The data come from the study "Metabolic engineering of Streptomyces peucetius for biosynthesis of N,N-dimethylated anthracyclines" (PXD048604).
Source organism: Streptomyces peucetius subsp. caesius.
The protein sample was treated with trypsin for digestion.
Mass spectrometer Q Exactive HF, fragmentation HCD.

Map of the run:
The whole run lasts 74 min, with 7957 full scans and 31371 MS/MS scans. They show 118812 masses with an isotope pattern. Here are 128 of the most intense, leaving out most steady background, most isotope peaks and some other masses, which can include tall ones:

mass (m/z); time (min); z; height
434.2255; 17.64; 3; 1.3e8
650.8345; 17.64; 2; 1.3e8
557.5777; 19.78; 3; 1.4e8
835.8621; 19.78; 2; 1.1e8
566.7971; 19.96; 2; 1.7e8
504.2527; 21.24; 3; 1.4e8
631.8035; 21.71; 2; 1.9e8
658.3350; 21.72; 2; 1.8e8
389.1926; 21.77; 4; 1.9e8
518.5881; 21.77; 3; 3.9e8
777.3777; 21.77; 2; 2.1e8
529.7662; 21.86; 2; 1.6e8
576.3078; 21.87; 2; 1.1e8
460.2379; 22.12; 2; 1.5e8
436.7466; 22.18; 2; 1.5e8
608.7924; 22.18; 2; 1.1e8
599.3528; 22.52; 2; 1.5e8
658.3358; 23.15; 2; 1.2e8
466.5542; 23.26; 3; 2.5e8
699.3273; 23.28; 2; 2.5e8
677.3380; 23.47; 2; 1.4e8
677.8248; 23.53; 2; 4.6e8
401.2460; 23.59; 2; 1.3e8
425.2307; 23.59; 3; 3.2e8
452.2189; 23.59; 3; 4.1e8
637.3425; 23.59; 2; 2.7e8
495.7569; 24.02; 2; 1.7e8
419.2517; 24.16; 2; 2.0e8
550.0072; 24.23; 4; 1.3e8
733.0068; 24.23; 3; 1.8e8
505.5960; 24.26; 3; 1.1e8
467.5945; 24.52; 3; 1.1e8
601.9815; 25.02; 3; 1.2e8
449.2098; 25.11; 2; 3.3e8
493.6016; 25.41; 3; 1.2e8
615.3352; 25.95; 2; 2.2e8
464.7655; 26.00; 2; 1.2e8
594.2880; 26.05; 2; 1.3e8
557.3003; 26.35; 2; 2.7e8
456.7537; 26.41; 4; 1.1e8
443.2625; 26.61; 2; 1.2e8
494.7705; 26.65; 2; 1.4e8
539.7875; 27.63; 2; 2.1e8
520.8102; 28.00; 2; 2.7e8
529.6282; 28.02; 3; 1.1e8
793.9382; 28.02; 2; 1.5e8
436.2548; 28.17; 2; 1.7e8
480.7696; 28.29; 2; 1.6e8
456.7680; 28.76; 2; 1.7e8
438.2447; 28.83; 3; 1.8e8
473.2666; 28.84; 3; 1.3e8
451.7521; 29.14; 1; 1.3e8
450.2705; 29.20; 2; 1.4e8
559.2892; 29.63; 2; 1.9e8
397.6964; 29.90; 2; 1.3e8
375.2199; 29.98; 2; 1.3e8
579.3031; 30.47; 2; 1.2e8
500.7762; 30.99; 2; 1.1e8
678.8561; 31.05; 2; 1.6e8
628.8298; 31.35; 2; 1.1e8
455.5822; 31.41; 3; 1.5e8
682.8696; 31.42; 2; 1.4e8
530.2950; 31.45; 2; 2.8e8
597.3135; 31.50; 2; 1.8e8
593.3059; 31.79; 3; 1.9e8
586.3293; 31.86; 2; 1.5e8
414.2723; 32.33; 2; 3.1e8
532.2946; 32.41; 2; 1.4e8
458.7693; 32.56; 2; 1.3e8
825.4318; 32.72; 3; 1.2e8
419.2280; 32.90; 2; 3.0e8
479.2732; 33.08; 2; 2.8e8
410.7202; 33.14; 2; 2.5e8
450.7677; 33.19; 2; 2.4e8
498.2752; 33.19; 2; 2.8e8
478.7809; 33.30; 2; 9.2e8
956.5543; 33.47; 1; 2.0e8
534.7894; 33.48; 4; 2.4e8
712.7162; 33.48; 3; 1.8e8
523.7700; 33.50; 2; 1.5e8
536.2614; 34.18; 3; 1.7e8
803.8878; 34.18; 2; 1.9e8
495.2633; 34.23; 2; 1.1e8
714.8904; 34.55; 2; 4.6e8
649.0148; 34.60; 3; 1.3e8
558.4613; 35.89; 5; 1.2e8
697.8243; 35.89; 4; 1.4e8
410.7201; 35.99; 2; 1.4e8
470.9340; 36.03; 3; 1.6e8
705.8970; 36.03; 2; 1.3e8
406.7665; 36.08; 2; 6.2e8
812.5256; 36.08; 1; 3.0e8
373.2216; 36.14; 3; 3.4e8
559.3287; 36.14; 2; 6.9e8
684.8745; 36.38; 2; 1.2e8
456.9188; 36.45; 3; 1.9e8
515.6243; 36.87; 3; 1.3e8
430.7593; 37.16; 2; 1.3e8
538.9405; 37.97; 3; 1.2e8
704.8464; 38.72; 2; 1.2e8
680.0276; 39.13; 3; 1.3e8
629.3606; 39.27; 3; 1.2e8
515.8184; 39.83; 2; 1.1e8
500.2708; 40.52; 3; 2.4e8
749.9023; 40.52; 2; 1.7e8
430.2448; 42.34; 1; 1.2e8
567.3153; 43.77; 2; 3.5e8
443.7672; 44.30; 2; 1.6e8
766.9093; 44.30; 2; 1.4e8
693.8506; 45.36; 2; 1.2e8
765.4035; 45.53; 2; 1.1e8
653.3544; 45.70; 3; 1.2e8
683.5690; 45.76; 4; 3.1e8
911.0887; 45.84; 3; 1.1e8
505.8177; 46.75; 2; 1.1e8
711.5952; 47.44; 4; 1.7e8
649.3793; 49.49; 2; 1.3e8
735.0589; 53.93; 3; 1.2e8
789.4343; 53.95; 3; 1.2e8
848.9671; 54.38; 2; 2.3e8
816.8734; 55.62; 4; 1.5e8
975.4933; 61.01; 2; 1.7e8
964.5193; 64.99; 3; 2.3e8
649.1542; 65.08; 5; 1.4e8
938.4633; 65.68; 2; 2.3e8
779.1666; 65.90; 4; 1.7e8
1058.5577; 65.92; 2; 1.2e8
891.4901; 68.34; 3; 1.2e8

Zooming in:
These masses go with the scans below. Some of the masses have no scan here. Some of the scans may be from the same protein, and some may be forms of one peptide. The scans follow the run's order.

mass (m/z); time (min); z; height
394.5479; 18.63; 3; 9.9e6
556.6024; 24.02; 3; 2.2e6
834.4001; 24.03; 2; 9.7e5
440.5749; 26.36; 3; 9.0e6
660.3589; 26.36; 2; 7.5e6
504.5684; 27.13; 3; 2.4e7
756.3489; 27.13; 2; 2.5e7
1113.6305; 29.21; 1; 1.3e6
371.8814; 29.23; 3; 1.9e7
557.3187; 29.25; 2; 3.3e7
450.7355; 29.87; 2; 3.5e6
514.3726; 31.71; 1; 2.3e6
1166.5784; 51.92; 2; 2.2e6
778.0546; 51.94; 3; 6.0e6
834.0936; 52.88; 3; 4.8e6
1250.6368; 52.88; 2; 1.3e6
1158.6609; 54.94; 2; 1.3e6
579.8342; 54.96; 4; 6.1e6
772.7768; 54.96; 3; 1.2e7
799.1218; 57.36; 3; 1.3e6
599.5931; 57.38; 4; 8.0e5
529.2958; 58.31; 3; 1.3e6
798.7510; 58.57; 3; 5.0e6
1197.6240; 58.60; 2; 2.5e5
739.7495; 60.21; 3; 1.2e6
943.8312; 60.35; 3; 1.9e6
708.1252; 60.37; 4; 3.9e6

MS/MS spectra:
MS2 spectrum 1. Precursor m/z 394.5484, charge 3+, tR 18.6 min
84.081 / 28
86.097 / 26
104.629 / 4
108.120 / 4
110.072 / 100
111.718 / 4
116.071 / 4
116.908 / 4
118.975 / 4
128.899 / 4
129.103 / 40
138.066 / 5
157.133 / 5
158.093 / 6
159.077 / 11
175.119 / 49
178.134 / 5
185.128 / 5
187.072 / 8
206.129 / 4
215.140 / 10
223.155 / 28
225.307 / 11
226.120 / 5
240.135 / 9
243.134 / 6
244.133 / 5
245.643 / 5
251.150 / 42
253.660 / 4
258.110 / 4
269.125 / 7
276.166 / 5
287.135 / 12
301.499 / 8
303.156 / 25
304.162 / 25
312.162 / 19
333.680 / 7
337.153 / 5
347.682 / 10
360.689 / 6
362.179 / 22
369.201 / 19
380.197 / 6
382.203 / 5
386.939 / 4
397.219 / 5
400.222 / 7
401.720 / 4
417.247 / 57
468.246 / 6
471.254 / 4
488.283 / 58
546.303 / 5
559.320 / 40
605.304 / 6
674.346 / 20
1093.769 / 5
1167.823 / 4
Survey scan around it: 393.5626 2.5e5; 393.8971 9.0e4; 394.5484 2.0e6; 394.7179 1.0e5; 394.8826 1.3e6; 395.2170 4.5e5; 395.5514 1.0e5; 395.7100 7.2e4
Ranked matches:
1. HLEKDAALER, likely
2. HIEKDAALER, long shot
Source protein: ATP-dependent Clp protease ATP-binding subunit (OGH68_20580, A0ABY6ICN5)
Matched peaks for the first candidate: Imm-H 110.072 | y4+ 488.283 | y3+ 417.247 | y1+ 175.119 | b2+ 251.150 | y5+ 559.320 | a2+ 223.155 | Imm-K-NH3 84.081 | Imm-L/I 86.097 | y2+ 304.162 | b5-H2O++ 303.156 | b3-H2O+ 362.179 | y6+ 674.346 | b5++ 312.162 | y2-NH3+ 287.135 | int DA-CO 159.077 | b6++ 347.682 | int LE-CO 215.140 | int DA 187.072 | y3-NH3+ 400.222 | b3+ 380.197 | int LE 243.134 | y1-NH3+ 158.093 | b5-H2O+ 605.304 | b4-H2O++ 245.643 | int AL-CO 157.133 | int AL 185.128 | y7++ 401.720 | y4-NH3+ 471.254 | int DAA 258.110

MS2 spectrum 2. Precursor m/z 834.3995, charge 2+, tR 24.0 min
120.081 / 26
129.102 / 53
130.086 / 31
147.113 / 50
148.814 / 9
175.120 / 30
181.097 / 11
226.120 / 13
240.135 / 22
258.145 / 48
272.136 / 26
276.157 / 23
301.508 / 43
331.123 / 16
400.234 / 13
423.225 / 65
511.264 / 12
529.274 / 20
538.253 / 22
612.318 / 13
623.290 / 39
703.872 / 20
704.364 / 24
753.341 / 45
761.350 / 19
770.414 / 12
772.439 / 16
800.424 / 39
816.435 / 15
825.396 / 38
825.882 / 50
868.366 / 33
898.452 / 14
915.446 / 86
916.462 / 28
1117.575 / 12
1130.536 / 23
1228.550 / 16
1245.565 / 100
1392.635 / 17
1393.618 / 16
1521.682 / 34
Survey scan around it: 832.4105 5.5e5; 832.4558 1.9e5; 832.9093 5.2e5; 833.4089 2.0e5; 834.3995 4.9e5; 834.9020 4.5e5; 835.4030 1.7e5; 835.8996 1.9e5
Ranked matches:
1. RDKESAIDSQDFEK, near certain
Source protein: ATP-dependent Clp protease ATP-binding subunit (OGH68_20580, A0ABY6ICN5)
Matched peaks: b11+ 1245.565 | b8+ 915.446 | y3+ 423.225 | y1-H2O+ 129.102 | y1+ 147.113 | prec-NH3++ 825.882 | y2-H2O+ 258.145 | y6+ 753.341 | b7+ 800.424 | b11++ 623.290 | prec-H2O++ 825.396 | b13+ 1521.682 | y7+ 868.366 | y1-NH3+ 130.086 | Imm-F 120.081 | b2+ 272.136 | b10+ 1130.536 | y2+ 276.157 | y4+ 538.253 | b4+ 529.274 | b13++ 761.350 | b12+ 1392.635 | int DSQ 331.123 | b11-NH3+ 1228.550 | b3+ 400.234 | b4-H2O+ 511.264

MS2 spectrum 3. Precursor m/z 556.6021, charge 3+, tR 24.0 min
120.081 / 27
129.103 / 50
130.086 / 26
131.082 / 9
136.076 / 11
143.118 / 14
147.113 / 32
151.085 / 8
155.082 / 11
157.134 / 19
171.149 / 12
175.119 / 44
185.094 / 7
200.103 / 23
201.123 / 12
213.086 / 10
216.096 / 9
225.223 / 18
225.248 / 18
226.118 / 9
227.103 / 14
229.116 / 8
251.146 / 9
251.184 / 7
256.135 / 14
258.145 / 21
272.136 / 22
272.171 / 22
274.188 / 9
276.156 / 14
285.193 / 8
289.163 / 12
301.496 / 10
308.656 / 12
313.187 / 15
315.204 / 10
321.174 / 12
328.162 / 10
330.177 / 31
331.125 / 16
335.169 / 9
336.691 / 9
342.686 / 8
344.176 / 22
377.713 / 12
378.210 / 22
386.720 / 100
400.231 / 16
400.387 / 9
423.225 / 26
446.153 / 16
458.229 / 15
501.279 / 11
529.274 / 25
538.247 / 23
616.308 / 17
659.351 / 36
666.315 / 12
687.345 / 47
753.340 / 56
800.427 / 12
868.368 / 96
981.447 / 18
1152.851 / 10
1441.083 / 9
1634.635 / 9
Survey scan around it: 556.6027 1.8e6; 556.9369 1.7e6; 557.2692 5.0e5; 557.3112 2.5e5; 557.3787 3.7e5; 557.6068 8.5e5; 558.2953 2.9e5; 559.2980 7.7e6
The same neutral mass as scan 2, at another charge and at about the same time. The peaks in common include scan 2's b4+, b7+, y1+, y2+, y3+, y4+, y6+ and y7+.
Ranked matches:
1. RDKESAIDSQDFEK, near certain
Source protein: ATP-dependent Clp protease ATP-binding subunit (OGH68_20580, A0ABY6ICN5)
Matched peaks: y7+ 868.368 | y6+ 753.340 | y1-H2O+ 129.103 | b6+ 687.345 | a6+ 659.351 | y1+ 147.113 | Imm-F 120.081 | y1-NH3+ 130.086 | y3+ 423.225 | b4+ 529.274 | y4+ 538.247 | b2+ 272.136 | b6++ 344.176 | y2-H2O+ 258.145 | y8+ 981.447 | b5+ 616.308 | int DSQ 331.125 | b3+ 400.231 | int DSQD 446.153 | b8++ 458.229 | y2+ 276.156 | b4-H2O++ 256.135 | y5+ 666.315 | b7+ 800.427 | b5++ 308.656 | a4+ 501.279 | b6-H2O++ 335.169 | int SQ 216.096

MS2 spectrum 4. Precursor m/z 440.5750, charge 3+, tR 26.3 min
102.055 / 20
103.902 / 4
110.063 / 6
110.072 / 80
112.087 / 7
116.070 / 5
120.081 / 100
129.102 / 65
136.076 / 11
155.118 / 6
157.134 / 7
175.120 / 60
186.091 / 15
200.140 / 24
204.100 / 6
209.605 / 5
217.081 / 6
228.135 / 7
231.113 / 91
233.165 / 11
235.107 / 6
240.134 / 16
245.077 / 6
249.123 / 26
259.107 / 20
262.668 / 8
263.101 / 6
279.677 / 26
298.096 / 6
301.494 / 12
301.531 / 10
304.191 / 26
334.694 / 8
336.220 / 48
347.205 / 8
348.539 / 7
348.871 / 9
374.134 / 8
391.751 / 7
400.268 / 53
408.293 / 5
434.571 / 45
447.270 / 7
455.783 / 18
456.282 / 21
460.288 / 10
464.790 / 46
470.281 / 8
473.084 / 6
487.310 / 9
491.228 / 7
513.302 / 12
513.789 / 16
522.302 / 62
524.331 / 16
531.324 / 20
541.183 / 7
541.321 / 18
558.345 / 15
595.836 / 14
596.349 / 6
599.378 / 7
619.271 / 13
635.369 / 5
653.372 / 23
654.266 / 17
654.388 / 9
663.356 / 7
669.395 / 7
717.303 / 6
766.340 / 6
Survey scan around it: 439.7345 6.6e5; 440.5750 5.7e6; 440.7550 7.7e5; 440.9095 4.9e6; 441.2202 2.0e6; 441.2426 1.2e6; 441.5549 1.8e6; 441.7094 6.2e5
Ranked matches:
1. EFDEKIAGVRR, near certain
Source protein: ATP-dependent Clp protease ATP-binding subunit (OGH68_20580, A0ABY6ICN5)
Matched peaks: Imm-F 120.081 | y9++ 522.302 | y1+ 175.120 | y7++ 400.268 | y6++ 336.220 | y8++ 464.790 | prec-H2O+++ 434.571 | y5++ 279.677 | a2+ 249.123 | a1+ 102.055 | b2-H2O+ 259.107 | y5-NH3+ 541.321 | y8-H2O++ 455.783 | y9-NH3++ 513.789 | y5+ 558.345 | y10++ 595.836 | y9-H2O++ 513.302 | y4+ 487.310 | y9+++ isotope 348.871 | b3-H2O+ 374.134 | y4-NH3+ 470.281 | int AGV 228.135 | y9+++ 348.539 | Imm-R-NH3 112.087 | y7-NH3++ 391.751 | int FD-CO 235.107 | int DE 245.077 | int FD 263.101 | int DE-CO 217.081

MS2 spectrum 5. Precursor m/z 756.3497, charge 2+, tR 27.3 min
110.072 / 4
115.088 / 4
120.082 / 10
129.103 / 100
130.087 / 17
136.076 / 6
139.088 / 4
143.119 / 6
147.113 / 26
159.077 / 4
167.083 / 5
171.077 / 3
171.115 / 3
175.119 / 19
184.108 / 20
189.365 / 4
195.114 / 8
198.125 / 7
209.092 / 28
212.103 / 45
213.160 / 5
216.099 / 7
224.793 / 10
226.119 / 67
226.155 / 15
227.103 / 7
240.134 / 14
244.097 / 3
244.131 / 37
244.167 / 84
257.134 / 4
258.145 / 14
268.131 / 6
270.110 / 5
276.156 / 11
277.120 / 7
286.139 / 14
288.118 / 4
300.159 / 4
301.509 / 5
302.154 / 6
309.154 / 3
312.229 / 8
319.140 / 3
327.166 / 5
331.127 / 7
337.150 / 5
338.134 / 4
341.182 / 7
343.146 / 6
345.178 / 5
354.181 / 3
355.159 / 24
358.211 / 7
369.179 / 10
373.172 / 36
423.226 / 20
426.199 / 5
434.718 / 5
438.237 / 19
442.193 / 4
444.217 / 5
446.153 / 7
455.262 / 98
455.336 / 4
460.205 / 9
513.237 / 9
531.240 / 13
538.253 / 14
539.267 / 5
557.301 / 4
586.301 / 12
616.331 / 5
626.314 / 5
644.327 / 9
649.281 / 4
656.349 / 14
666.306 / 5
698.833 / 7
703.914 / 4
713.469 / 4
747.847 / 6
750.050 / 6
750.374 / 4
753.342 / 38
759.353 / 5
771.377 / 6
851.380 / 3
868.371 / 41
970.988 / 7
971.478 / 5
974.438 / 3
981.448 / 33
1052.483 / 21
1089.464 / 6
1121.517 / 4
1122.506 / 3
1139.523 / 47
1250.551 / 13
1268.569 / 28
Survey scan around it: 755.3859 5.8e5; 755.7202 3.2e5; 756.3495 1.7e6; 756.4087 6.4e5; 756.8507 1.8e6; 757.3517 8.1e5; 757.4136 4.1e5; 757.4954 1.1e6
Against scan 2, this peptide measures about 156.10 Da lighter. The peaks in common include scan 2's y1+, y2+, y3+, y4+, y6+ and y7+. Shifted by that mass: that scan's b3+ to 244.131 (b2+ here), b4+ to 373.172 (b3+ here), b7+ to 644.327 (b6+ here), b8+ to 759.353 (b7+ here), b10+ to 974.438 (b9+ here).
Ranked matches:
1. DKESAIDSQDFEK, near certain
Source protein: ATP-dependent Clp protease ATP-binding subunit (OGH68_20580, A0ABY6ICN5)
Matched peaks: y1-H2O+ 129.103 | b2-H2O+ 226.119 | y10+ 1139.523 | y7+ 868.371 | y6+ 753.342 | b2+ 244.131 | b3+ 373.172 | y8+ 981.448 | y11+ 1268.569 | y1+ 147.113 | b3-H2O+ 355.159 | y9+ 1052.483 | y3+ 423.226 | y1-NH3+ 130.087 | y4+ 538.253 | y2-H2O+ 258.145 | y11-H2O+ 1250.551 | b5+ 531.240 | y2+ 276.156 | Imm-F 120.082 | b4+ 460.205 | b5-H2O+ 513.237 | b6+ 644.327 | int DSQD 446.153 | int SQ 216.099 | b2-NH3+ 227.103 | int FE 277.120 | int DSQ 331.127 | y12++ 698.833 | b10+ 1089.464 | b6-H2O+ 626.314 | b7+ 759.353 | a6+ 616.331 | int ESA-H2O 270.110 | a3+ 345.178 | y5+ 666.306 | int SA 159.077 | b4-H2O+ 442.193 | y5-NH3+ 649.281 | y10-H2O+ 1121.517 | int ESA 288.118 | b9+ 974.438 | y10-NH3+ 1122.506

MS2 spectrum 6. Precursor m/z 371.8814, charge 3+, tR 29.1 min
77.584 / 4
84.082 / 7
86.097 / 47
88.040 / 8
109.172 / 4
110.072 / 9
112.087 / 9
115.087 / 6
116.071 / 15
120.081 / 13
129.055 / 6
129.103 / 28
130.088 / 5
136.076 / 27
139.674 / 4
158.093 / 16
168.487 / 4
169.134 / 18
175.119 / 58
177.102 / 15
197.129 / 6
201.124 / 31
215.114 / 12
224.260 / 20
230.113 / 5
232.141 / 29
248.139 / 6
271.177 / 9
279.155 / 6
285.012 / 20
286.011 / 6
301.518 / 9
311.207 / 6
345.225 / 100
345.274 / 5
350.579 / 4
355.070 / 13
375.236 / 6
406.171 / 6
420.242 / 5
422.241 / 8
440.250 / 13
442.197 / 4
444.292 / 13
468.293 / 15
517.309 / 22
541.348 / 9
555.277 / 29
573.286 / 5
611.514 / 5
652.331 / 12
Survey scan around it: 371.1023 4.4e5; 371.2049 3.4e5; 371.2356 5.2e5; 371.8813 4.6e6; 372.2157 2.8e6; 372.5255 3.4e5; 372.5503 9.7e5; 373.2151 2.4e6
Ranked matches:
1. ESKLDPVIGR, near certain
Source protein: ATP-dependent Clp protease ATP-binding subunit (OGH68_20580, A0ABY6ICN5)
Matched peaks: y3+ 345.225 | y1+ 175.119 | Imm-L/I 86.097 | y2+ 232.141 | b5-H2O+ 555.277 | int PV-CO 169.134 | y1-NH3+ 158.093 | b4-H2O+ 440.250 | y4+ 444.292 | y2-NH3+ 215.114 | b6-H2O+ 652.331 | y5+ 541.348 | y5++ 271.177 | Imm-R-NH3 112.087 | Imm-D 88.040 | Imm-K-NH3 84.082 | int PV 197.129 | b5+ 573.286

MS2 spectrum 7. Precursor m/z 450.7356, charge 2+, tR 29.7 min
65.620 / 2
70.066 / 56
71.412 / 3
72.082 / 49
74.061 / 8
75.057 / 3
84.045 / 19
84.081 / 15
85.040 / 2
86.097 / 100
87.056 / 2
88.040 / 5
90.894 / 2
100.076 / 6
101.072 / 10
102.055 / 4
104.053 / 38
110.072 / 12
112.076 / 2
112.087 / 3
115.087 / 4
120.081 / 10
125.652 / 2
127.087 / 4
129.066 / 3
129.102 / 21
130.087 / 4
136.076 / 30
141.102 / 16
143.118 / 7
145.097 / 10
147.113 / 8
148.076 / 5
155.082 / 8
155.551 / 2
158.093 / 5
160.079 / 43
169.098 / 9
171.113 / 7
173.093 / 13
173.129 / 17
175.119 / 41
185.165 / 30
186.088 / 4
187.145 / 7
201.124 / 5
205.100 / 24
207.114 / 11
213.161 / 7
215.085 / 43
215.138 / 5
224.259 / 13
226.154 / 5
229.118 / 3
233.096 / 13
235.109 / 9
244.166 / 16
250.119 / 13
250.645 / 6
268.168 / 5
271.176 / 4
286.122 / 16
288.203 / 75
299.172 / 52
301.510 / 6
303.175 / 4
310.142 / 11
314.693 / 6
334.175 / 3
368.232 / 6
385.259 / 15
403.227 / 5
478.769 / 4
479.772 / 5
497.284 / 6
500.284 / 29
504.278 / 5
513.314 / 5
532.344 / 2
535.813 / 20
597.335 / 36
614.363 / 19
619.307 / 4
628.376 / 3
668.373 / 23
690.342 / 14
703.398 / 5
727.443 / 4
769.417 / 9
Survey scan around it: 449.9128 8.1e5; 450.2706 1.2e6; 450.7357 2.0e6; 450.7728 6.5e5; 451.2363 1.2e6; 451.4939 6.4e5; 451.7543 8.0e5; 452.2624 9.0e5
Ranked matches:
1. MTAPPDLR, near certain
Source protein: ATP-dependent Clp protease ATP-binding subunit (OGH68_20580, A0ABY6ICN5)
Matched peaks: Imm-L/I 86.097 | y2+ 288.203 | Imm-P 70.066 | y5++ 299.172 | b2-H2O+ 215.085 | y1+ 175.119 | Imm-M 104.053 | y5+ 597.335 | y4+ 500.284 | a2+ 205.100 | y6+ 668.373 | b3-H2O+ 286.122 | int AP-CO 141.102 | int TA 173.093 | b2+ 233.096 | int PPD 310.142 | int TA-CO 145.097 | y7+ 769.417 | int AP 169.098 | int TA-H2O 155.082 | Imm-T 74.061 | y4++ 250.645 | y1-NH3+ 158.093 | y3+ 403.227 | int DL-CO 201.124 | Imm-D 88.040 | y2-NH3+ 271.176 | int DL 229.118 | Imm-R-NH3 112.087

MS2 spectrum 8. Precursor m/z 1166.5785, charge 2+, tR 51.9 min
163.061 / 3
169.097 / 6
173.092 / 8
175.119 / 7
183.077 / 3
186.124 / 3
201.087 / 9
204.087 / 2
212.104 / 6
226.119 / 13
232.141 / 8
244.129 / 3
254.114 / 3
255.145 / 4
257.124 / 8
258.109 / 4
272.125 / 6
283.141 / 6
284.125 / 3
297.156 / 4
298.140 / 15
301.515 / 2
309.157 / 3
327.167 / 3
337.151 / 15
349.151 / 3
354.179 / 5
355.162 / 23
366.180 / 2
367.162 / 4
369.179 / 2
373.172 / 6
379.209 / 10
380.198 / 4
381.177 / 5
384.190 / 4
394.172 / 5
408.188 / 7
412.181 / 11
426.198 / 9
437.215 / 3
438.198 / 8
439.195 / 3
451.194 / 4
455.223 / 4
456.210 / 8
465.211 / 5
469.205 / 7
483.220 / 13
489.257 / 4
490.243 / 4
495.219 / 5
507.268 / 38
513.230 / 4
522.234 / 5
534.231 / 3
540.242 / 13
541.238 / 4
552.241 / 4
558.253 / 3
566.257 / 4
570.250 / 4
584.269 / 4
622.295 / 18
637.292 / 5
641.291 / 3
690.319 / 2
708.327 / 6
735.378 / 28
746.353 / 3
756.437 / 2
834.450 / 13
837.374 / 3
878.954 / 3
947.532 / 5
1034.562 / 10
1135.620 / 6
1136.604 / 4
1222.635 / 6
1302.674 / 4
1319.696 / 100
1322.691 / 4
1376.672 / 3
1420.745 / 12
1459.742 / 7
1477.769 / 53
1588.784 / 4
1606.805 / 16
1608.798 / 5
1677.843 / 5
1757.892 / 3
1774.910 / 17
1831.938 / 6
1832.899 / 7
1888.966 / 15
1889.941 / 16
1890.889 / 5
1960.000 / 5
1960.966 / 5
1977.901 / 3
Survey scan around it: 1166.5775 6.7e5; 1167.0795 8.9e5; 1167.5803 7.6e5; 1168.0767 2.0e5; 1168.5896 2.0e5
Ranked matches:
1. EAATAGGPAEGTPSTSLVLDQFGR, near certain
Source protein: ATP-dependent Clp protease ATP-binding subunit (OGH68_20580, A0ABY6ICN5)
Matched peaks: y12+ 1319.696 | y14+ 1477.769 | y4+ 507.268 | y6+ 735.378 | b4-H2O+ 355.162 | y5+ 622.295 | y17+ 1774.910 | y15+ 1606.805 | int PAE 298.140 | b7-H2O+ 540.242 | y7+ 834.450 | int GPA 226.119 | b6-H2O+ 483.220 | y13+ 1420.745 | y9+ 1034.562 | y3+ 379.209 | b5-H2O+ 426.198 | b2+ 201.087 | int PAEGT 456.210 | y2+ 232.141 | a2+ 173.092 | y1+ 175.119 | y14-H2O+ 1459.742 | y18+ 1831.938 | b9-H2O+ 708.327 | y10+ 1135.620 | b3+ 272.125 | y11+ 1222.635 | int PA 169.097 | b4+ 373.172 | int AGGP 283.141 | int GGP 212.104 | y16+ 1677.843 | y8+ 947.532 | y20+ 1960.000 | b8-H2O+ 637.292 | y12-NH3+ 1302.674 | int AEG 258.109 | y4-H2O+ 489.257 | y15-H2O+ 1588.784 | y4-NH3+ 490.243 | y17-H2O++ 878.954 | b7+ 558.253 | b3-H2O+ 254.114 | a3+ 244.129 | b2-H2O+ 183.077 | b10-H2O+ 837.374

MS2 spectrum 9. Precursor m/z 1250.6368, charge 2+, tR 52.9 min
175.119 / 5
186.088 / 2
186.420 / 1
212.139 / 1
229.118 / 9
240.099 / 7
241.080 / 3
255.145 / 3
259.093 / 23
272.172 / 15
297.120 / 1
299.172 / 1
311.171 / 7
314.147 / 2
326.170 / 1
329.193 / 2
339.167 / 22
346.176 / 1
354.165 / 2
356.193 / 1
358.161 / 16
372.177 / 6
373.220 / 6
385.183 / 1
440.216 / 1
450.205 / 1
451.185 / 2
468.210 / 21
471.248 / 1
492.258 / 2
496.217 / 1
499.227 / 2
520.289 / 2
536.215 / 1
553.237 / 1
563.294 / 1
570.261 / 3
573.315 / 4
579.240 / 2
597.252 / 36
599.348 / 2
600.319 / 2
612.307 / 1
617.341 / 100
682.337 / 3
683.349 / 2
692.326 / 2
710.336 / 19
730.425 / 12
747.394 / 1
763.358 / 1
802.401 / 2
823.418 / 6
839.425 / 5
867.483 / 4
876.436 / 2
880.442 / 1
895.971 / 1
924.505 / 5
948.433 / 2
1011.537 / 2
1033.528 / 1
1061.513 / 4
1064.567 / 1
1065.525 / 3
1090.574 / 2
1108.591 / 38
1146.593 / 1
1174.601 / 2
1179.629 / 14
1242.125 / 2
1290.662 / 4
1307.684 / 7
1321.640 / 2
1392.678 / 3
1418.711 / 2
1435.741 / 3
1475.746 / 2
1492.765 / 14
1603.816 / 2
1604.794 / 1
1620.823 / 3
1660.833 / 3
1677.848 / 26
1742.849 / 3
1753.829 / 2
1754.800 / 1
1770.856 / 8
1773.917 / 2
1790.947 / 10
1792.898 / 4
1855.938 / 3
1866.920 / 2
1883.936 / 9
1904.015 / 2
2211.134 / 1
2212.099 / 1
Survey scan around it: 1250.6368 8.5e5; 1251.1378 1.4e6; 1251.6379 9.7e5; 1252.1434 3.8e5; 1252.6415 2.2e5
Ranked matches:
1. [-17.0265]-QQVEEIIGQGQQAPSGHIPFTPR, near certain
Source protein: ATP-dependent Clp protease ATP-binding subunit (OGH68_20580, A0ABY6ICN5)
Matched peaks: y5+ 617.341 | y10+ 1108.591 | b5+ 597.252 | y16+ 1677.848 | int EE 259.093 | b3+ 339.167 | b4+ 468.210 | b6+ 710.336 | int VEE 358.161 | y2+ 272.172 | y14+ 1492.765 | y11+ 1179.629 | y6+ 730.425 | y17+ 1790.947 | int VE 229.118 | b18+ 1883.936 | b17+ 1770.856 | b2+ 240.099 | a3+ 311.171 | y12+ 1307.684 | int EEI 372.177 | b7+ 823.418 | y3+ 373.220 | y1+ 175.119 | y8+ 924.505 | y16++ 839.425 | y12-NH3+ 1290.662 | y7+ 867.483 | y16-NH3+ 1660.833 | a18+ 1855.938 | y2-NH3+ 255.145 | a6+ 682.337 | b13+ 1392.678 | int EE-H2O 241.080 | y15+ 1620.823 | y13+ 1435.741 | a17+ 1742.849 | b10+ 1065.525 | y4+ 520.289 | b5-H2O+ 579.240 | int PSGHI 492.258 | b17-NH3+ 1753.829 | int GQ 186.088 | b6-H2O+ 692.326 | int EEI-H2O 354.165 | prec-NH3++ 1242.125 | y15-NH3++ 802.401 | y9+ 1011.537 | y13-NH3+ 1418.711 | b4-NH3+ 451.185 | y5-NH3+ 600.319 | int QGQ 314.147 | b12+ 1321.640 | y18+ 1904.015 | y17-NH3+ 1773.917 | y10-H2O+ 1090.574 | y14-NH3+ 1475.746 | a4+ 440.216 | b8+ 880.442 | y17++ 895.971 | y3-NH3+ 356.193 | int GQQA 385.183 | int PFT 346.176 | int VEEI 471.248 | int IGQ 299.172

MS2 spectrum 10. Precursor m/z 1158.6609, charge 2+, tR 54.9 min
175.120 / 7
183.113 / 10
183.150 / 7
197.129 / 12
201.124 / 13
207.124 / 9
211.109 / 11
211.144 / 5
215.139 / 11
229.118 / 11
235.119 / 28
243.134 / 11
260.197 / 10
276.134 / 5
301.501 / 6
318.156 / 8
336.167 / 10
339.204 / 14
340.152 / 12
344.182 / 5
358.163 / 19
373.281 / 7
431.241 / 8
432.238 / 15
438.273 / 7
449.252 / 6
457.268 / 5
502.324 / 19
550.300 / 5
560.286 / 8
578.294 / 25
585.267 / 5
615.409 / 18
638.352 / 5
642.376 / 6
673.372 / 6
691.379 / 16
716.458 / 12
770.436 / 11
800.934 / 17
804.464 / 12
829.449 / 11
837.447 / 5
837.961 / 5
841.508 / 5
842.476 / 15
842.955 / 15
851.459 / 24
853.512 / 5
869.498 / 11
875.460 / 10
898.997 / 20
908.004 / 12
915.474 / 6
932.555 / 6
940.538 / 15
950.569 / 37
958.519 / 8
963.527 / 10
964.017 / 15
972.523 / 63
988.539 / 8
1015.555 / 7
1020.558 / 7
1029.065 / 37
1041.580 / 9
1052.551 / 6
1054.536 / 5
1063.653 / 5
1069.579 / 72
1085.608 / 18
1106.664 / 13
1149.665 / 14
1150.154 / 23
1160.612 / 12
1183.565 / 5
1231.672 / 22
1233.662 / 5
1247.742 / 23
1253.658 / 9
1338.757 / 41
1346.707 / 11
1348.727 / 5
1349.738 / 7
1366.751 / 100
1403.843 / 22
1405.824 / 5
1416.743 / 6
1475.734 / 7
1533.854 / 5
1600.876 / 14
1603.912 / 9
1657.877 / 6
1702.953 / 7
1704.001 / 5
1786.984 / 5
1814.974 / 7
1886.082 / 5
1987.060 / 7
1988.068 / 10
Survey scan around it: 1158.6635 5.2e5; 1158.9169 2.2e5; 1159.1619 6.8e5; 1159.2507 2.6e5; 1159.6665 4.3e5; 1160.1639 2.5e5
Ranked matches:
1. RFQPIQVAEPSLPHTIEILK, near certain
Source protein: ATP-dependent Clp protease ATP-binding subunit (OGH68_20580, A0ABY6ICN5)
Matched peaks: b12+ 1366.751 | b9+ 1069.579 | b17++ 972.523 | a12+ 1338.757 | b18++ 1029.065 | y8+ 950.569 | int PH 235.119 | int PHTIE 578.294 | b15++ 851.459 | y11+ 1247.742 | prec-NH3++ 1150.154 | b16-H2O++ 898.997 | y4+ 502.324 | y5+ 615.409 | b19++ 1085.608 | b14++ 800.934 | int PHTIEI 691.379 | b8+ 940.538 | b17-NH3++ 964.017 | b3+ 432.238 | b15-NH3++ 842.955 | b14+ 1600.876 | int QPI 339.204 | prec-H2O++ 1149.665 | int SL 201.124 | y6+ 716.458 | int TI-H2O 197.129 | b16++ 908.004 | b7+ 869.498 | b6+ 770.436 | int TI 215.139 | int IE 243.134 | b17-H2O++ 963.527 | int PHT 336.167 | y2+ 260.197 | int SL-H2O 183.113 | b11+ 1253.658 | int PH-CO 207.124 | a9+ 1041.580 | int PHT-H2O 318.156 | int PI-CO 183.150 | int PIQV 438.273 | b18-NH3++ 1020.558 | y3+ 373.281 | b12-NH3+ 1349.738 | y8-H2O+ 932.555 | b9-NH3+ 1052.551 | int LPHT 449.252 | b5+ 642.376 | b12-H2O+ 1348.727 | int FQ 276.134 | y7+ 853.512 | y9+ 1063.653 | a7+ 841.508 | int PIQVAE 638.352 | int TIEI 457.268 | int TIE 344.182 | int PI 211.144

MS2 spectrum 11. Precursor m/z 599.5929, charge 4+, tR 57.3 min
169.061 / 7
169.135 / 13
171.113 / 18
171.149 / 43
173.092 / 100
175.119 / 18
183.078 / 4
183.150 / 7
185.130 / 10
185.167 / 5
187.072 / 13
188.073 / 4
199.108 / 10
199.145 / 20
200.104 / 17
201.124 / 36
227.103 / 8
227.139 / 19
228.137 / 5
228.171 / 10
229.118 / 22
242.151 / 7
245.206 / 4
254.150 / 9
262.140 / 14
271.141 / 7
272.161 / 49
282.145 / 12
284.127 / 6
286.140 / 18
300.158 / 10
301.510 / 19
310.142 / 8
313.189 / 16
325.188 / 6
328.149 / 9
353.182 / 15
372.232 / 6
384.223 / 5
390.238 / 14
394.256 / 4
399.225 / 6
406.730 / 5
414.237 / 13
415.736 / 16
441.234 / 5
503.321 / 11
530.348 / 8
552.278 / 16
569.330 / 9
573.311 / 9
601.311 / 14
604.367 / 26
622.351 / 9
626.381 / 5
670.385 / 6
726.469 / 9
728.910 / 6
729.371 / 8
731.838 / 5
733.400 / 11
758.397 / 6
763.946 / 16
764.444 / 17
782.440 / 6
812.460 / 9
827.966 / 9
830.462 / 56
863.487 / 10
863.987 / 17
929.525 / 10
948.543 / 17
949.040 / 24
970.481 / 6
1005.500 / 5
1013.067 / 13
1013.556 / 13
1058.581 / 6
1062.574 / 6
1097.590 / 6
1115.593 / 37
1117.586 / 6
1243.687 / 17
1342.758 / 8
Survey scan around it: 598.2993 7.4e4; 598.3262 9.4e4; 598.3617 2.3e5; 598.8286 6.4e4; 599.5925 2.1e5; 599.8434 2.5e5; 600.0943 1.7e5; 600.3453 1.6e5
Ranked matches:
1. TAVVEGLAQAIVKGEVPETLKDK, near certain
Source protein: ATP-dependent Clp protease ATP-binding subunit (OGH68_20580, A0ABY6ICN5)
Matched peaks: b2+ 173.092 | y7+ 830.462 | b3+ 272.161 | int VV-CO 171.149 | y10+ 1115.593 | int VE-CO 201.124 | y5+ 604.367 | y18++ isotope 949.040 | int VE 229.118 | int VV 199.145 | int VEG 286.140 | int AV 171.113 | y11+ 1243.687 | int AQ 200.104 | y14++ isotope 764.444 | y18++ 948.543 | y16++ isotope 863.987 | y7++ 415.736 | y14++ 763.946 | int LAQ 313.189 | y3+ 390.238 | y2+ 262.140 | y19++ 1013.067 | int EG 187.072 | int VKGE 414.237 | int EGL-H2O 282.145 | y4+ 503.321 | y6+ 733.400 | int PE-CO 199.108 | y8+ 929.525 | int LA 185.130 | y16++ 863.487 | int VK 228.171 | int EGL 300.158 | y11++ 622.351 | y7-H2O+ 812.460 | int PET 328.149 | y15++ 827.966 | int PETLK 569.330 | b3-H2O+ 254.150 | int PE 227.103 | y12+ 1342.758 | int PET-H2O 310.142 | int AQA 271.141 | int GLA 242.151 | int EG-H2O 169.061 | int AVVE 399.225 | y9+ 1058.581 | b7+ 670.385 | y10-H2O+ 1097.590 | int LAQA 384.223 | int PETL 441.234 | y7-H2O++ 406.730

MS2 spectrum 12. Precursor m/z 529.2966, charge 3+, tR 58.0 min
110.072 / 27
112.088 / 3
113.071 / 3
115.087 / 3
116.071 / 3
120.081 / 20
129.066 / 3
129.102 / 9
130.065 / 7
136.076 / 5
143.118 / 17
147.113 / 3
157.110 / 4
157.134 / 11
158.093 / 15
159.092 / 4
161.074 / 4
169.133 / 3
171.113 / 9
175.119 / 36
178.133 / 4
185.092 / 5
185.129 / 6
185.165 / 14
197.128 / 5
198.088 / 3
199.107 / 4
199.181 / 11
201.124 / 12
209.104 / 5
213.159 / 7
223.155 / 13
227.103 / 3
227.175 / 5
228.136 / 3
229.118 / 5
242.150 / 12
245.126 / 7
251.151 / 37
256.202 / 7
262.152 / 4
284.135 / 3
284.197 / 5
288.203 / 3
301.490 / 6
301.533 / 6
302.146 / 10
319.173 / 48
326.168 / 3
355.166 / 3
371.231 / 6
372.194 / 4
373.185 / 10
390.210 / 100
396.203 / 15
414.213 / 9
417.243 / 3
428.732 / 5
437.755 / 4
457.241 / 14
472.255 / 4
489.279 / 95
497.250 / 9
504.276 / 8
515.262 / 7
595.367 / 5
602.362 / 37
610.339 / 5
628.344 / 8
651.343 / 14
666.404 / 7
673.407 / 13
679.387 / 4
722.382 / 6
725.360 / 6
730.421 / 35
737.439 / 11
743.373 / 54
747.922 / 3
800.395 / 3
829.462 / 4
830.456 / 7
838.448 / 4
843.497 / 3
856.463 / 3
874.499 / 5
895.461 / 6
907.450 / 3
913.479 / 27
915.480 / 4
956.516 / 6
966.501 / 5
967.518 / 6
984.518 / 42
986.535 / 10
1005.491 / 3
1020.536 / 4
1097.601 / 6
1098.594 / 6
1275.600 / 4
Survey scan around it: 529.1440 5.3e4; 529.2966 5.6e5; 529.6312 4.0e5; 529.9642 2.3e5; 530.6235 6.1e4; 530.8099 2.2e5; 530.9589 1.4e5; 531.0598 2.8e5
Ranked matches:
1. HLYTLDLGALVAGSR, near certain
Source protein: ATP-dependent Clp protease ATP-binding subunit (OGH68_20580, A0ABY6ICN5)
Matched peaks: y4+ 390.210 | y5+ 489.279 | b6+ 743.373 | y3+ 319.173 | b9+ 984.518 | y6+ 602.362 | b2+ 251.151 | y1+ 175.119 | y8+ 730.421 | b8+ 913.479 | Imm-H 110.072 | int LG-CO 143.118 | y1-NH3+ 158.093 | b3-H2O+ 396.203 | b8++ 457.241 | int LV-CO 185.165 | a2+ 223.155 | int LD-CO 201.124 | int LGA 242.150 | int AL-CO 157.134 | y4-NH3+ 373.185 | y3-NH3+ 302.146 | b4-H2O+ 497.250 | int LG 171.113 | b3+ 414.213 | b5+ 628.344 | y2-NH3+ 245.126 | b4+ 515.262 | int LV 213.159 | int AL 185.129 | b8-H2O+ 895.461 | b6-H2O+ 725.360 | b10+ 1097.601 | a9+ 956.516 | Imm-Y 136.076 | b5-H2O+ 610.339 | int ALV 284.197 | int LD 229.118 | b7++ 428.732 | b9-H2O+ 966.501 | y2+ 262.152 | b6++ 372.194 | y5-NH3+ 472.255 | y1-H2O+ 157.110 | b7-H2O+ 838.448 | b7+ 856.463 | int GA 129.066 | int VAG 228.136 | Imm-R-NH3 112.088

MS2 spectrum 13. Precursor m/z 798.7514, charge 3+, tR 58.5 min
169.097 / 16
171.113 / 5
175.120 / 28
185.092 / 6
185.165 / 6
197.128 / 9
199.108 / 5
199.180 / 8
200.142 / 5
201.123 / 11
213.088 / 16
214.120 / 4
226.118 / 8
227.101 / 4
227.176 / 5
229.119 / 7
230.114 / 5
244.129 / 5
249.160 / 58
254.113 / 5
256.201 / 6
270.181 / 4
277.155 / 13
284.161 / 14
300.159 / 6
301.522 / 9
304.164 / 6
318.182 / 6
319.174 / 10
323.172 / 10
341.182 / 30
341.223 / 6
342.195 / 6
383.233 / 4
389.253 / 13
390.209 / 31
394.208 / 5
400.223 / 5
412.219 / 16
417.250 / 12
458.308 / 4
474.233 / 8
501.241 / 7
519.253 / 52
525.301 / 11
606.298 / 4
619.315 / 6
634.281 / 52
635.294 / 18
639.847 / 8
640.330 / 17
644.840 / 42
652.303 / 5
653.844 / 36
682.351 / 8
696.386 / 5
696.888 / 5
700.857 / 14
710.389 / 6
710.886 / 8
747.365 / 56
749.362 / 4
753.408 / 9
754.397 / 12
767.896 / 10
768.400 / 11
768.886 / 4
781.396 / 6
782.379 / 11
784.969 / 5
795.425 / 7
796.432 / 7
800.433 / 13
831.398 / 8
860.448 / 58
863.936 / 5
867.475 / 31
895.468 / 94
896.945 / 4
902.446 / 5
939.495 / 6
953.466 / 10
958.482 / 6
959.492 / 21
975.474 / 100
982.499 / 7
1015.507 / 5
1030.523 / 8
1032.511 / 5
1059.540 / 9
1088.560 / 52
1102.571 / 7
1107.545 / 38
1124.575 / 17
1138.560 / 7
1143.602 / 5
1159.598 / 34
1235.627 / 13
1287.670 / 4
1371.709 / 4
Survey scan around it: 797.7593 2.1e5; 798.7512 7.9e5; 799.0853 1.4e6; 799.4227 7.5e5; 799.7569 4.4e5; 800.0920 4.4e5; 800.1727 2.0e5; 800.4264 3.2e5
Ranked matches:
1. YISDRFLPDKAIDLIDEAGSR, near certain
Source protein: ATP-dependent Clp protease ATP-binding subunit (OGH68_20580, A0ABY6ICN5)
Matched peaks: y9+ 975.474 | b7+ 895.468 | a2+ 249.160 | y8+ 860.448 | y7+ 747.365 | y10+ 1088.560 | y5+ 519.253 | y6+ 634.281 | b11-H2O++ 644.840 | b9+ 1107.545 | b11++ 653.844 | y11+ 1159.598 | a7+ 867.475 | y4+ 390.209 | int PDK 341.182 | y1+ 175.120 | int PDKAID 640.330 | int PD 213.088 | int PDKA 412.219 | b2+ 277.155 | b6+ 782.379 | int PDKAI 525.301 | int IS 201.123 | b13++ isotope 768.400 | b13++ 767.896 | y3+ 319.174 | y19++ 1059.540 | b12++ isotope 710.886 | int LI-CO 199.180 | y5-H2O+ 501.241 | int ID 229.119 | b12++ 710.389 | int PD-CO 185.092 | int DK 244.129 | int KA 200.142 | int LI 227.176

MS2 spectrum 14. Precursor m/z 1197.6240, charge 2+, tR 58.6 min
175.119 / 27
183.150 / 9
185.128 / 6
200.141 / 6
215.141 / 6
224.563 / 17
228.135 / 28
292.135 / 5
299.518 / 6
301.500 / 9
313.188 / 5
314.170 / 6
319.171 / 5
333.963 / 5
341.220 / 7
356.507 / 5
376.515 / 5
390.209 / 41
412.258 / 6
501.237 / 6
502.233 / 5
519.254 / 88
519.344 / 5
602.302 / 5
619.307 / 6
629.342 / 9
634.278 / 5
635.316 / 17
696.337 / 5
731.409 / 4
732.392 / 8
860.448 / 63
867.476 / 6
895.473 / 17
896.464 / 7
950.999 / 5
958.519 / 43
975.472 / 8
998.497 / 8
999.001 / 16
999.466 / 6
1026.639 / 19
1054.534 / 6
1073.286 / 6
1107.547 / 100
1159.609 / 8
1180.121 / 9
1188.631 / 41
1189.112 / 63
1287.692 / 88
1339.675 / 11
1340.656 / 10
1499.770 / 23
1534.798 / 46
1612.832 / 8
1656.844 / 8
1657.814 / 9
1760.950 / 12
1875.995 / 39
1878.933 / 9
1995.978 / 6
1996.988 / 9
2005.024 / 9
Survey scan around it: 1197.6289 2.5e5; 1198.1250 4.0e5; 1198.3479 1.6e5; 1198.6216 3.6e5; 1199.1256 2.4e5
Same neutral mass as scan 13, in a different charge state and at about the same time. Recurring here: scan 13's y1+, y3+, y4+, y5+, y6+, y8+, y9+ and y11+.
Ranked matches:
1. YISDRFLPDKAIDLIDEAGSR, near certain
Source protein: ATP-dependent Clp protease ATP-binding subunit (OGH68_20580, A0ABY6ICN5)
Matched peaks: b9+ 1107.547 | y5+ 519.254 | y12+ 1287.692 | prec-NH3++ 1189.112 | y8+ 860.448 | b13+ 1534.798 | y17++ 958.519 | y4+ 390.209 | prec-H2O++ 1188.631 | b16+ 1875.995 | y1+ 175.119 | y14+ 1499.770 | b5+ 635.316 | b7+ 895.473 | b15+ 1760.950 | b17+ 2005.024 | y15+ 1612.832 | y9+ 975.472 | y11+ 1159.609 | a7+ 867.476 | int KA 200.141 | int AI 185.128 | y5-H2O+ 501.237 | y5-NH3+ 502.233 | y6+ 634.278 | y3+ 319.171

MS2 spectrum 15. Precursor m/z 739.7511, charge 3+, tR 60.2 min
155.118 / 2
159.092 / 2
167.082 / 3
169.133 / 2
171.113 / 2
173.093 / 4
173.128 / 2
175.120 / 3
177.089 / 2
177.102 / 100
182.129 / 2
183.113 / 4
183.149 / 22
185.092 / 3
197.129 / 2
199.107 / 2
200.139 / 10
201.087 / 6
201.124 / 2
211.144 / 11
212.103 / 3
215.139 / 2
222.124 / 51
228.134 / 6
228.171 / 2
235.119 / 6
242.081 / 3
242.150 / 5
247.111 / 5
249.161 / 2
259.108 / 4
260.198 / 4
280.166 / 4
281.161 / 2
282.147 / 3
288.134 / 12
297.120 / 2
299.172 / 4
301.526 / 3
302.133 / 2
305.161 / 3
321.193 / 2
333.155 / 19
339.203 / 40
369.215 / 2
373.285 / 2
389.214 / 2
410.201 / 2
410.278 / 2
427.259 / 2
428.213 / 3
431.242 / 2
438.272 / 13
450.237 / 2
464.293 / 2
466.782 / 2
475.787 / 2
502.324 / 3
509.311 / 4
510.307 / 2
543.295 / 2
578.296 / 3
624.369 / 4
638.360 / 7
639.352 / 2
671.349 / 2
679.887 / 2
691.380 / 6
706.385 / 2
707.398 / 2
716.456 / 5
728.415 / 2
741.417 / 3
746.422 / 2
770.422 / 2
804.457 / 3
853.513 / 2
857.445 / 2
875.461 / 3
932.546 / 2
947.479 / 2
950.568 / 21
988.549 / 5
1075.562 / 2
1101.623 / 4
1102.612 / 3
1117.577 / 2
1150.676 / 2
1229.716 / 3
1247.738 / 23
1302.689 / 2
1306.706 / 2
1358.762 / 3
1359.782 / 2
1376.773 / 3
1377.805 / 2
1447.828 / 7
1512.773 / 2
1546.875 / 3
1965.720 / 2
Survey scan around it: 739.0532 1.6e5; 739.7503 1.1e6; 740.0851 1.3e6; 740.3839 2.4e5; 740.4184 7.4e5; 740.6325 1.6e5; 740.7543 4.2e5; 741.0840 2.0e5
Against scan 10, the neutral mass is about 99.08 Da lighter. The peaks in common include scan 10's y2+, y3+, y4+, y6+, y7+, y8+ and y11+. Shifted by that mass: that scan's b3+ to 333.155 (b2+ here), b5+ to 543.295 (b4+ here), b6+ to 671.349 (b5+ here), b7+ to 770.422 (b6+ here).
Ranked matches:
1. [+57.0215]-FQPIQVAEPSLPHTIEILK, likely
Source protein: ATP-dependent Clp protease ATP-binding subunit (OGH68_20580, A0ABY6ICN5), if the peptide is right
Matched peaks: a1+ 177.102 | int QPI 339.203 | y11+ 1247.738 | y8+ 950.568 | b2+ 333.155 | int PIQV 438.272 | y13+ 1447.828 | int PHTIEI 691.380 | y6+ 716.456 | int PIQVA 509.311 | y11++ 624.369 | int QVA 299.172 | y2+ 260.198 | int QVAE 428.213 | y12-H2O+ 1358.762 | y12+ 1376.773 | a2+ 305.161 | y11-H2O+ 1229.716 | y14+ 1546.875 | y4+ 502.324 | int PHTIE 578.296 | y8++ 475.787 | b5+ 671.349 | y7+ 853.513 | y10+ 1150.676 | y3+ 373.285 | y7++ 427.259 | b4+ 543.295 | b6+ 770.422 | y8-H2O+ 932.546 | y8-H2O++ 466.782 | y12-H2O++ 679.887

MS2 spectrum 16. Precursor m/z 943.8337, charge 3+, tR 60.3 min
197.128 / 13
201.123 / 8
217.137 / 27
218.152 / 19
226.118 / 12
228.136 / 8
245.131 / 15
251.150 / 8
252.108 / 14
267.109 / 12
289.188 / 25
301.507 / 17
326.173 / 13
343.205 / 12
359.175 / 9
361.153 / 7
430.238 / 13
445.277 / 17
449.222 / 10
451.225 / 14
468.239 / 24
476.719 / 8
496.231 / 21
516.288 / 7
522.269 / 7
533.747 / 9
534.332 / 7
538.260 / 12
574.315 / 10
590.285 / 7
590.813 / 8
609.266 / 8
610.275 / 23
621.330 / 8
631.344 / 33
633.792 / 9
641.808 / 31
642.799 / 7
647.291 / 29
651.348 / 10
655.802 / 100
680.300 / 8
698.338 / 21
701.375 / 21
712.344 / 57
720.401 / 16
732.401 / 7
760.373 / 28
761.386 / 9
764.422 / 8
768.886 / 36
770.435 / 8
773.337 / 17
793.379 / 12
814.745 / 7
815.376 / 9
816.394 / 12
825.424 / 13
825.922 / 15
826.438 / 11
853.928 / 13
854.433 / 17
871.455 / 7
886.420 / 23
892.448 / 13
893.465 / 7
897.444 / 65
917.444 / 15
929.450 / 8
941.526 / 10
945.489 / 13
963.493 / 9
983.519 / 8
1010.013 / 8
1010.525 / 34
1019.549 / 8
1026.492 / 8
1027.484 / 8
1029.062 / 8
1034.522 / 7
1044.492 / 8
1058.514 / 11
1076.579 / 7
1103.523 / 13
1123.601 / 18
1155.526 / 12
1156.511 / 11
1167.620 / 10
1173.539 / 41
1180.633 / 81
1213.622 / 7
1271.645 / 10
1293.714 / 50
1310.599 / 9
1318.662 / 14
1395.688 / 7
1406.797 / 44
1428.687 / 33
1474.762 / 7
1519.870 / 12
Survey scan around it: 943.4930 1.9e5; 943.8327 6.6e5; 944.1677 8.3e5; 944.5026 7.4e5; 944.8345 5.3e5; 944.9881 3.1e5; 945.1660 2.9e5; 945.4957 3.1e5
Ranked matches:
1. MLNHNYIGTEHILLGLIHEGEGVAAK, near certain
Source protein: ATP-dependent Clp protease ATP-binding subunit (OGH68_20580, A0ABY6ICN5)
Matched peaks: b11++ 655.802 | y12+ 1180.633 | y9+ 897.444 | b12++ 712.344 | y13+ 1293.714 | y14+ 1406.797 | b10+ 1173.539 | b13++ 768.886 | y10+ 1010.525 | y7+ 631.344 | b11-NH3++ 647.291 | y8+ 760.373 | a2+ 217.137 | y3+ 289.188 | a4+ 468.239 | b5+ 610.275 | b7+ 886.420 | b4+ 496.231 | y2+ 218.152 | y11+ 1123.601 | b6+ 773.337 | b15++ isotope 854.433 | y5+ 445.277 | b14++ isotope 825.922 | b2+ 245.131 | int NH 252.108 | b14++ 825.424 | b15++ 853.928 | b10-H2O+ 1155.526 | int EH 267.109 | y15+ 1519.870 | b10-NH3+ 1156.511 | y9++ 449.222 | y6+ 574.315 | y22++ 1167.620 | b11+ 1310.599 | b3+ 359.175 | b9+ 1044.492 | int LN 228.136 | y20++ 1029.062 | y12++ 590.813 | y2-NH3+ 201.123 | int HI 251.150 | b9-NH3+ 1027.484 | b9-H2O+ 1026.492

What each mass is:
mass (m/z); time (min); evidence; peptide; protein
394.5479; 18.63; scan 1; HLEKDAALER (I or L uncertain); ATP-dependent Clp protease ATP-binding subunit (A0ABY6ICN5)
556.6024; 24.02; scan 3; RDKESAIDSQDFEK; ATP-dependent Clp protease ATP-binding subunit (A0ABY6ICN5)
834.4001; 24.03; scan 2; RDKESAIDSQDFEK; ATP-dependent Clp protease ATP-binding subunit (A0ABY6ICN5)
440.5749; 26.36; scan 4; EFDEKIAGVRR; ATP-dependent Clp protease ATP-binding subunit (A0ABY6ICN5)
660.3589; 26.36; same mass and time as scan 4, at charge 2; EFDEKIAGVRR; ATP-dependent Clp protease ATP-binding subunit (A0ABY6ICN5)
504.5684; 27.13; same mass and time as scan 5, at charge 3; DKESAIDSQDFEK; ATP-dependent Clp protease ATP-binding subunit (A0ABY6ICN5)
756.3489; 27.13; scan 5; DKESAIDSQDFEK; ATP-dependent Clp protease ATP-binding subunit (A0ABY6ICN5)
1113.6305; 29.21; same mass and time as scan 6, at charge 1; ESKLDPVIGR; ATP-dependent Clp protease ATP-binding subunit (A0ABY6ICN5)
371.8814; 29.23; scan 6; ESKLDPVIGR; ATP-dependent Clp protease ATP-binding subunit (A0ABY6ICN5)
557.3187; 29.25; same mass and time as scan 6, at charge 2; ESKLDPVIGR; ATP-dependent Clp protease ATP-binding subunit (A0ABY6ICN5)
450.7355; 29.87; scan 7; MTAPPDLR; ATP-dependent Clp protease ATP-binding subunit (A0ABY6ICN5)
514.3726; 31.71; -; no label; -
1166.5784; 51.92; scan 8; EAATAGGPAEGTPSTSLVLDQFGR; ATP-dependent Clp protease ATP-binding subunit (A0ABY6ICN5)
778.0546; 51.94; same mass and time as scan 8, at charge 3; EAATAGGPAEGTPSTSLVLDQFGR; ATP-dependent Clp protease ATP-binding subunit (A0ABY6ICN5)
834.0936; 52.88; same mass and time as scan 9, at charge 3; [-17.0265]-QQVEEIIGQGQQAPSGHIPFTPR; ATP-dependent Clp protease ATP-binding subunit (A0ABY6ICN5)
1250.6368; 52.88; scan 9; [-17.0265]-QQVEEIIGQGQQAPSGHIPFTPR; ATP-dependent Clp protease ATP-binding subunit (A0ABY6ICN5)
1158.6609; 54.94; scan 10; RFQPIQVAEPSLPHTIEILK; ATP-dependent Clp protease ATP-binding subunit (A0ABY6ICN5)
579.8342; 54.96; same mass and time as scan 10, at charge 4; RFQPIQVAEPSLPHTIEILK; ATP-dependent Clp protease ATP-binding subunit (A0ABY6ICN5)
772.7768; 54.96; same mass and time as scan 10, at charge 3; RFQPIQVAEPSLPHTIEILK; ATP-dependent Clp protease ATP-binding subunit (A0ABY6ICN5)
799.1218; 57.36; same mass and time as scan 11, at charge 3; TAVVEGLAQAIVKGEVPETLKDK; ATP-dependent Clp protease ATP-binding subunit (A0ABY6ICN5)
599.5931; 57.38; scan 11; TAVVEGLAQAIVKGEVPETLKDK; ATP-dependent Clp protease ATP-binding subunit (A0ABY6ICN5)
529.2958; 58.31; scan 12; HLYTLDLGALVAGSR; ATP-dependent Clp protease ATP-binding subunit (A0ABY6ICN5)
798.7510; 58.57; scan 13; YISDRFLPDKAIDLIDEAGSR; ATP-dependent Clp protease ATP-binding subunit (A0ABY6ICN5)
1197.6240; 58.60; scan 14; YISDRFLPDKAIDLIDEAGSR; ATP-dependent Clp protease ATP-binding subunit (A0ABY6ICN5)
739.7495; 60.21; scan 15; [+57.0215]-FQPIQVAEPSLPHTIEILK (uncertain); ATP-dependent Clp protease ATP-binding subunit (A0ABY6ICN5), if the peptide is right
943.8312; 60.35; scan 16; MLNHNYIGTEHILLGLIHEGEGVAAK; ATP-dependent Clp protease ATP-binding subunit (A0ABY6ICN5)
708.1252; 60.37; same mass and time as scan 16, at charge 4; MLNHNYIGTEHILLGLIHEGEGVAAK; ATP-dependent Clp protease ATP-binding subunit (A0ABY6ICN5)

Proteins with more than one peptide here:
- Scans 1, 2, 3, 4, 5, 6, 7, 8, 9, 10, 11, 12, 13, 14 and 16: 13 peptides of ATP-dependent Clp protease ATP-binding subunit (OGH68_20580, A0ABY6ICN5). These scans cover residues 22-47, 61-83, 149-172, 180-189, 219-256, 327-356, 385-405 and 411-442 of its 841 residues. Scan 15 may belong here too.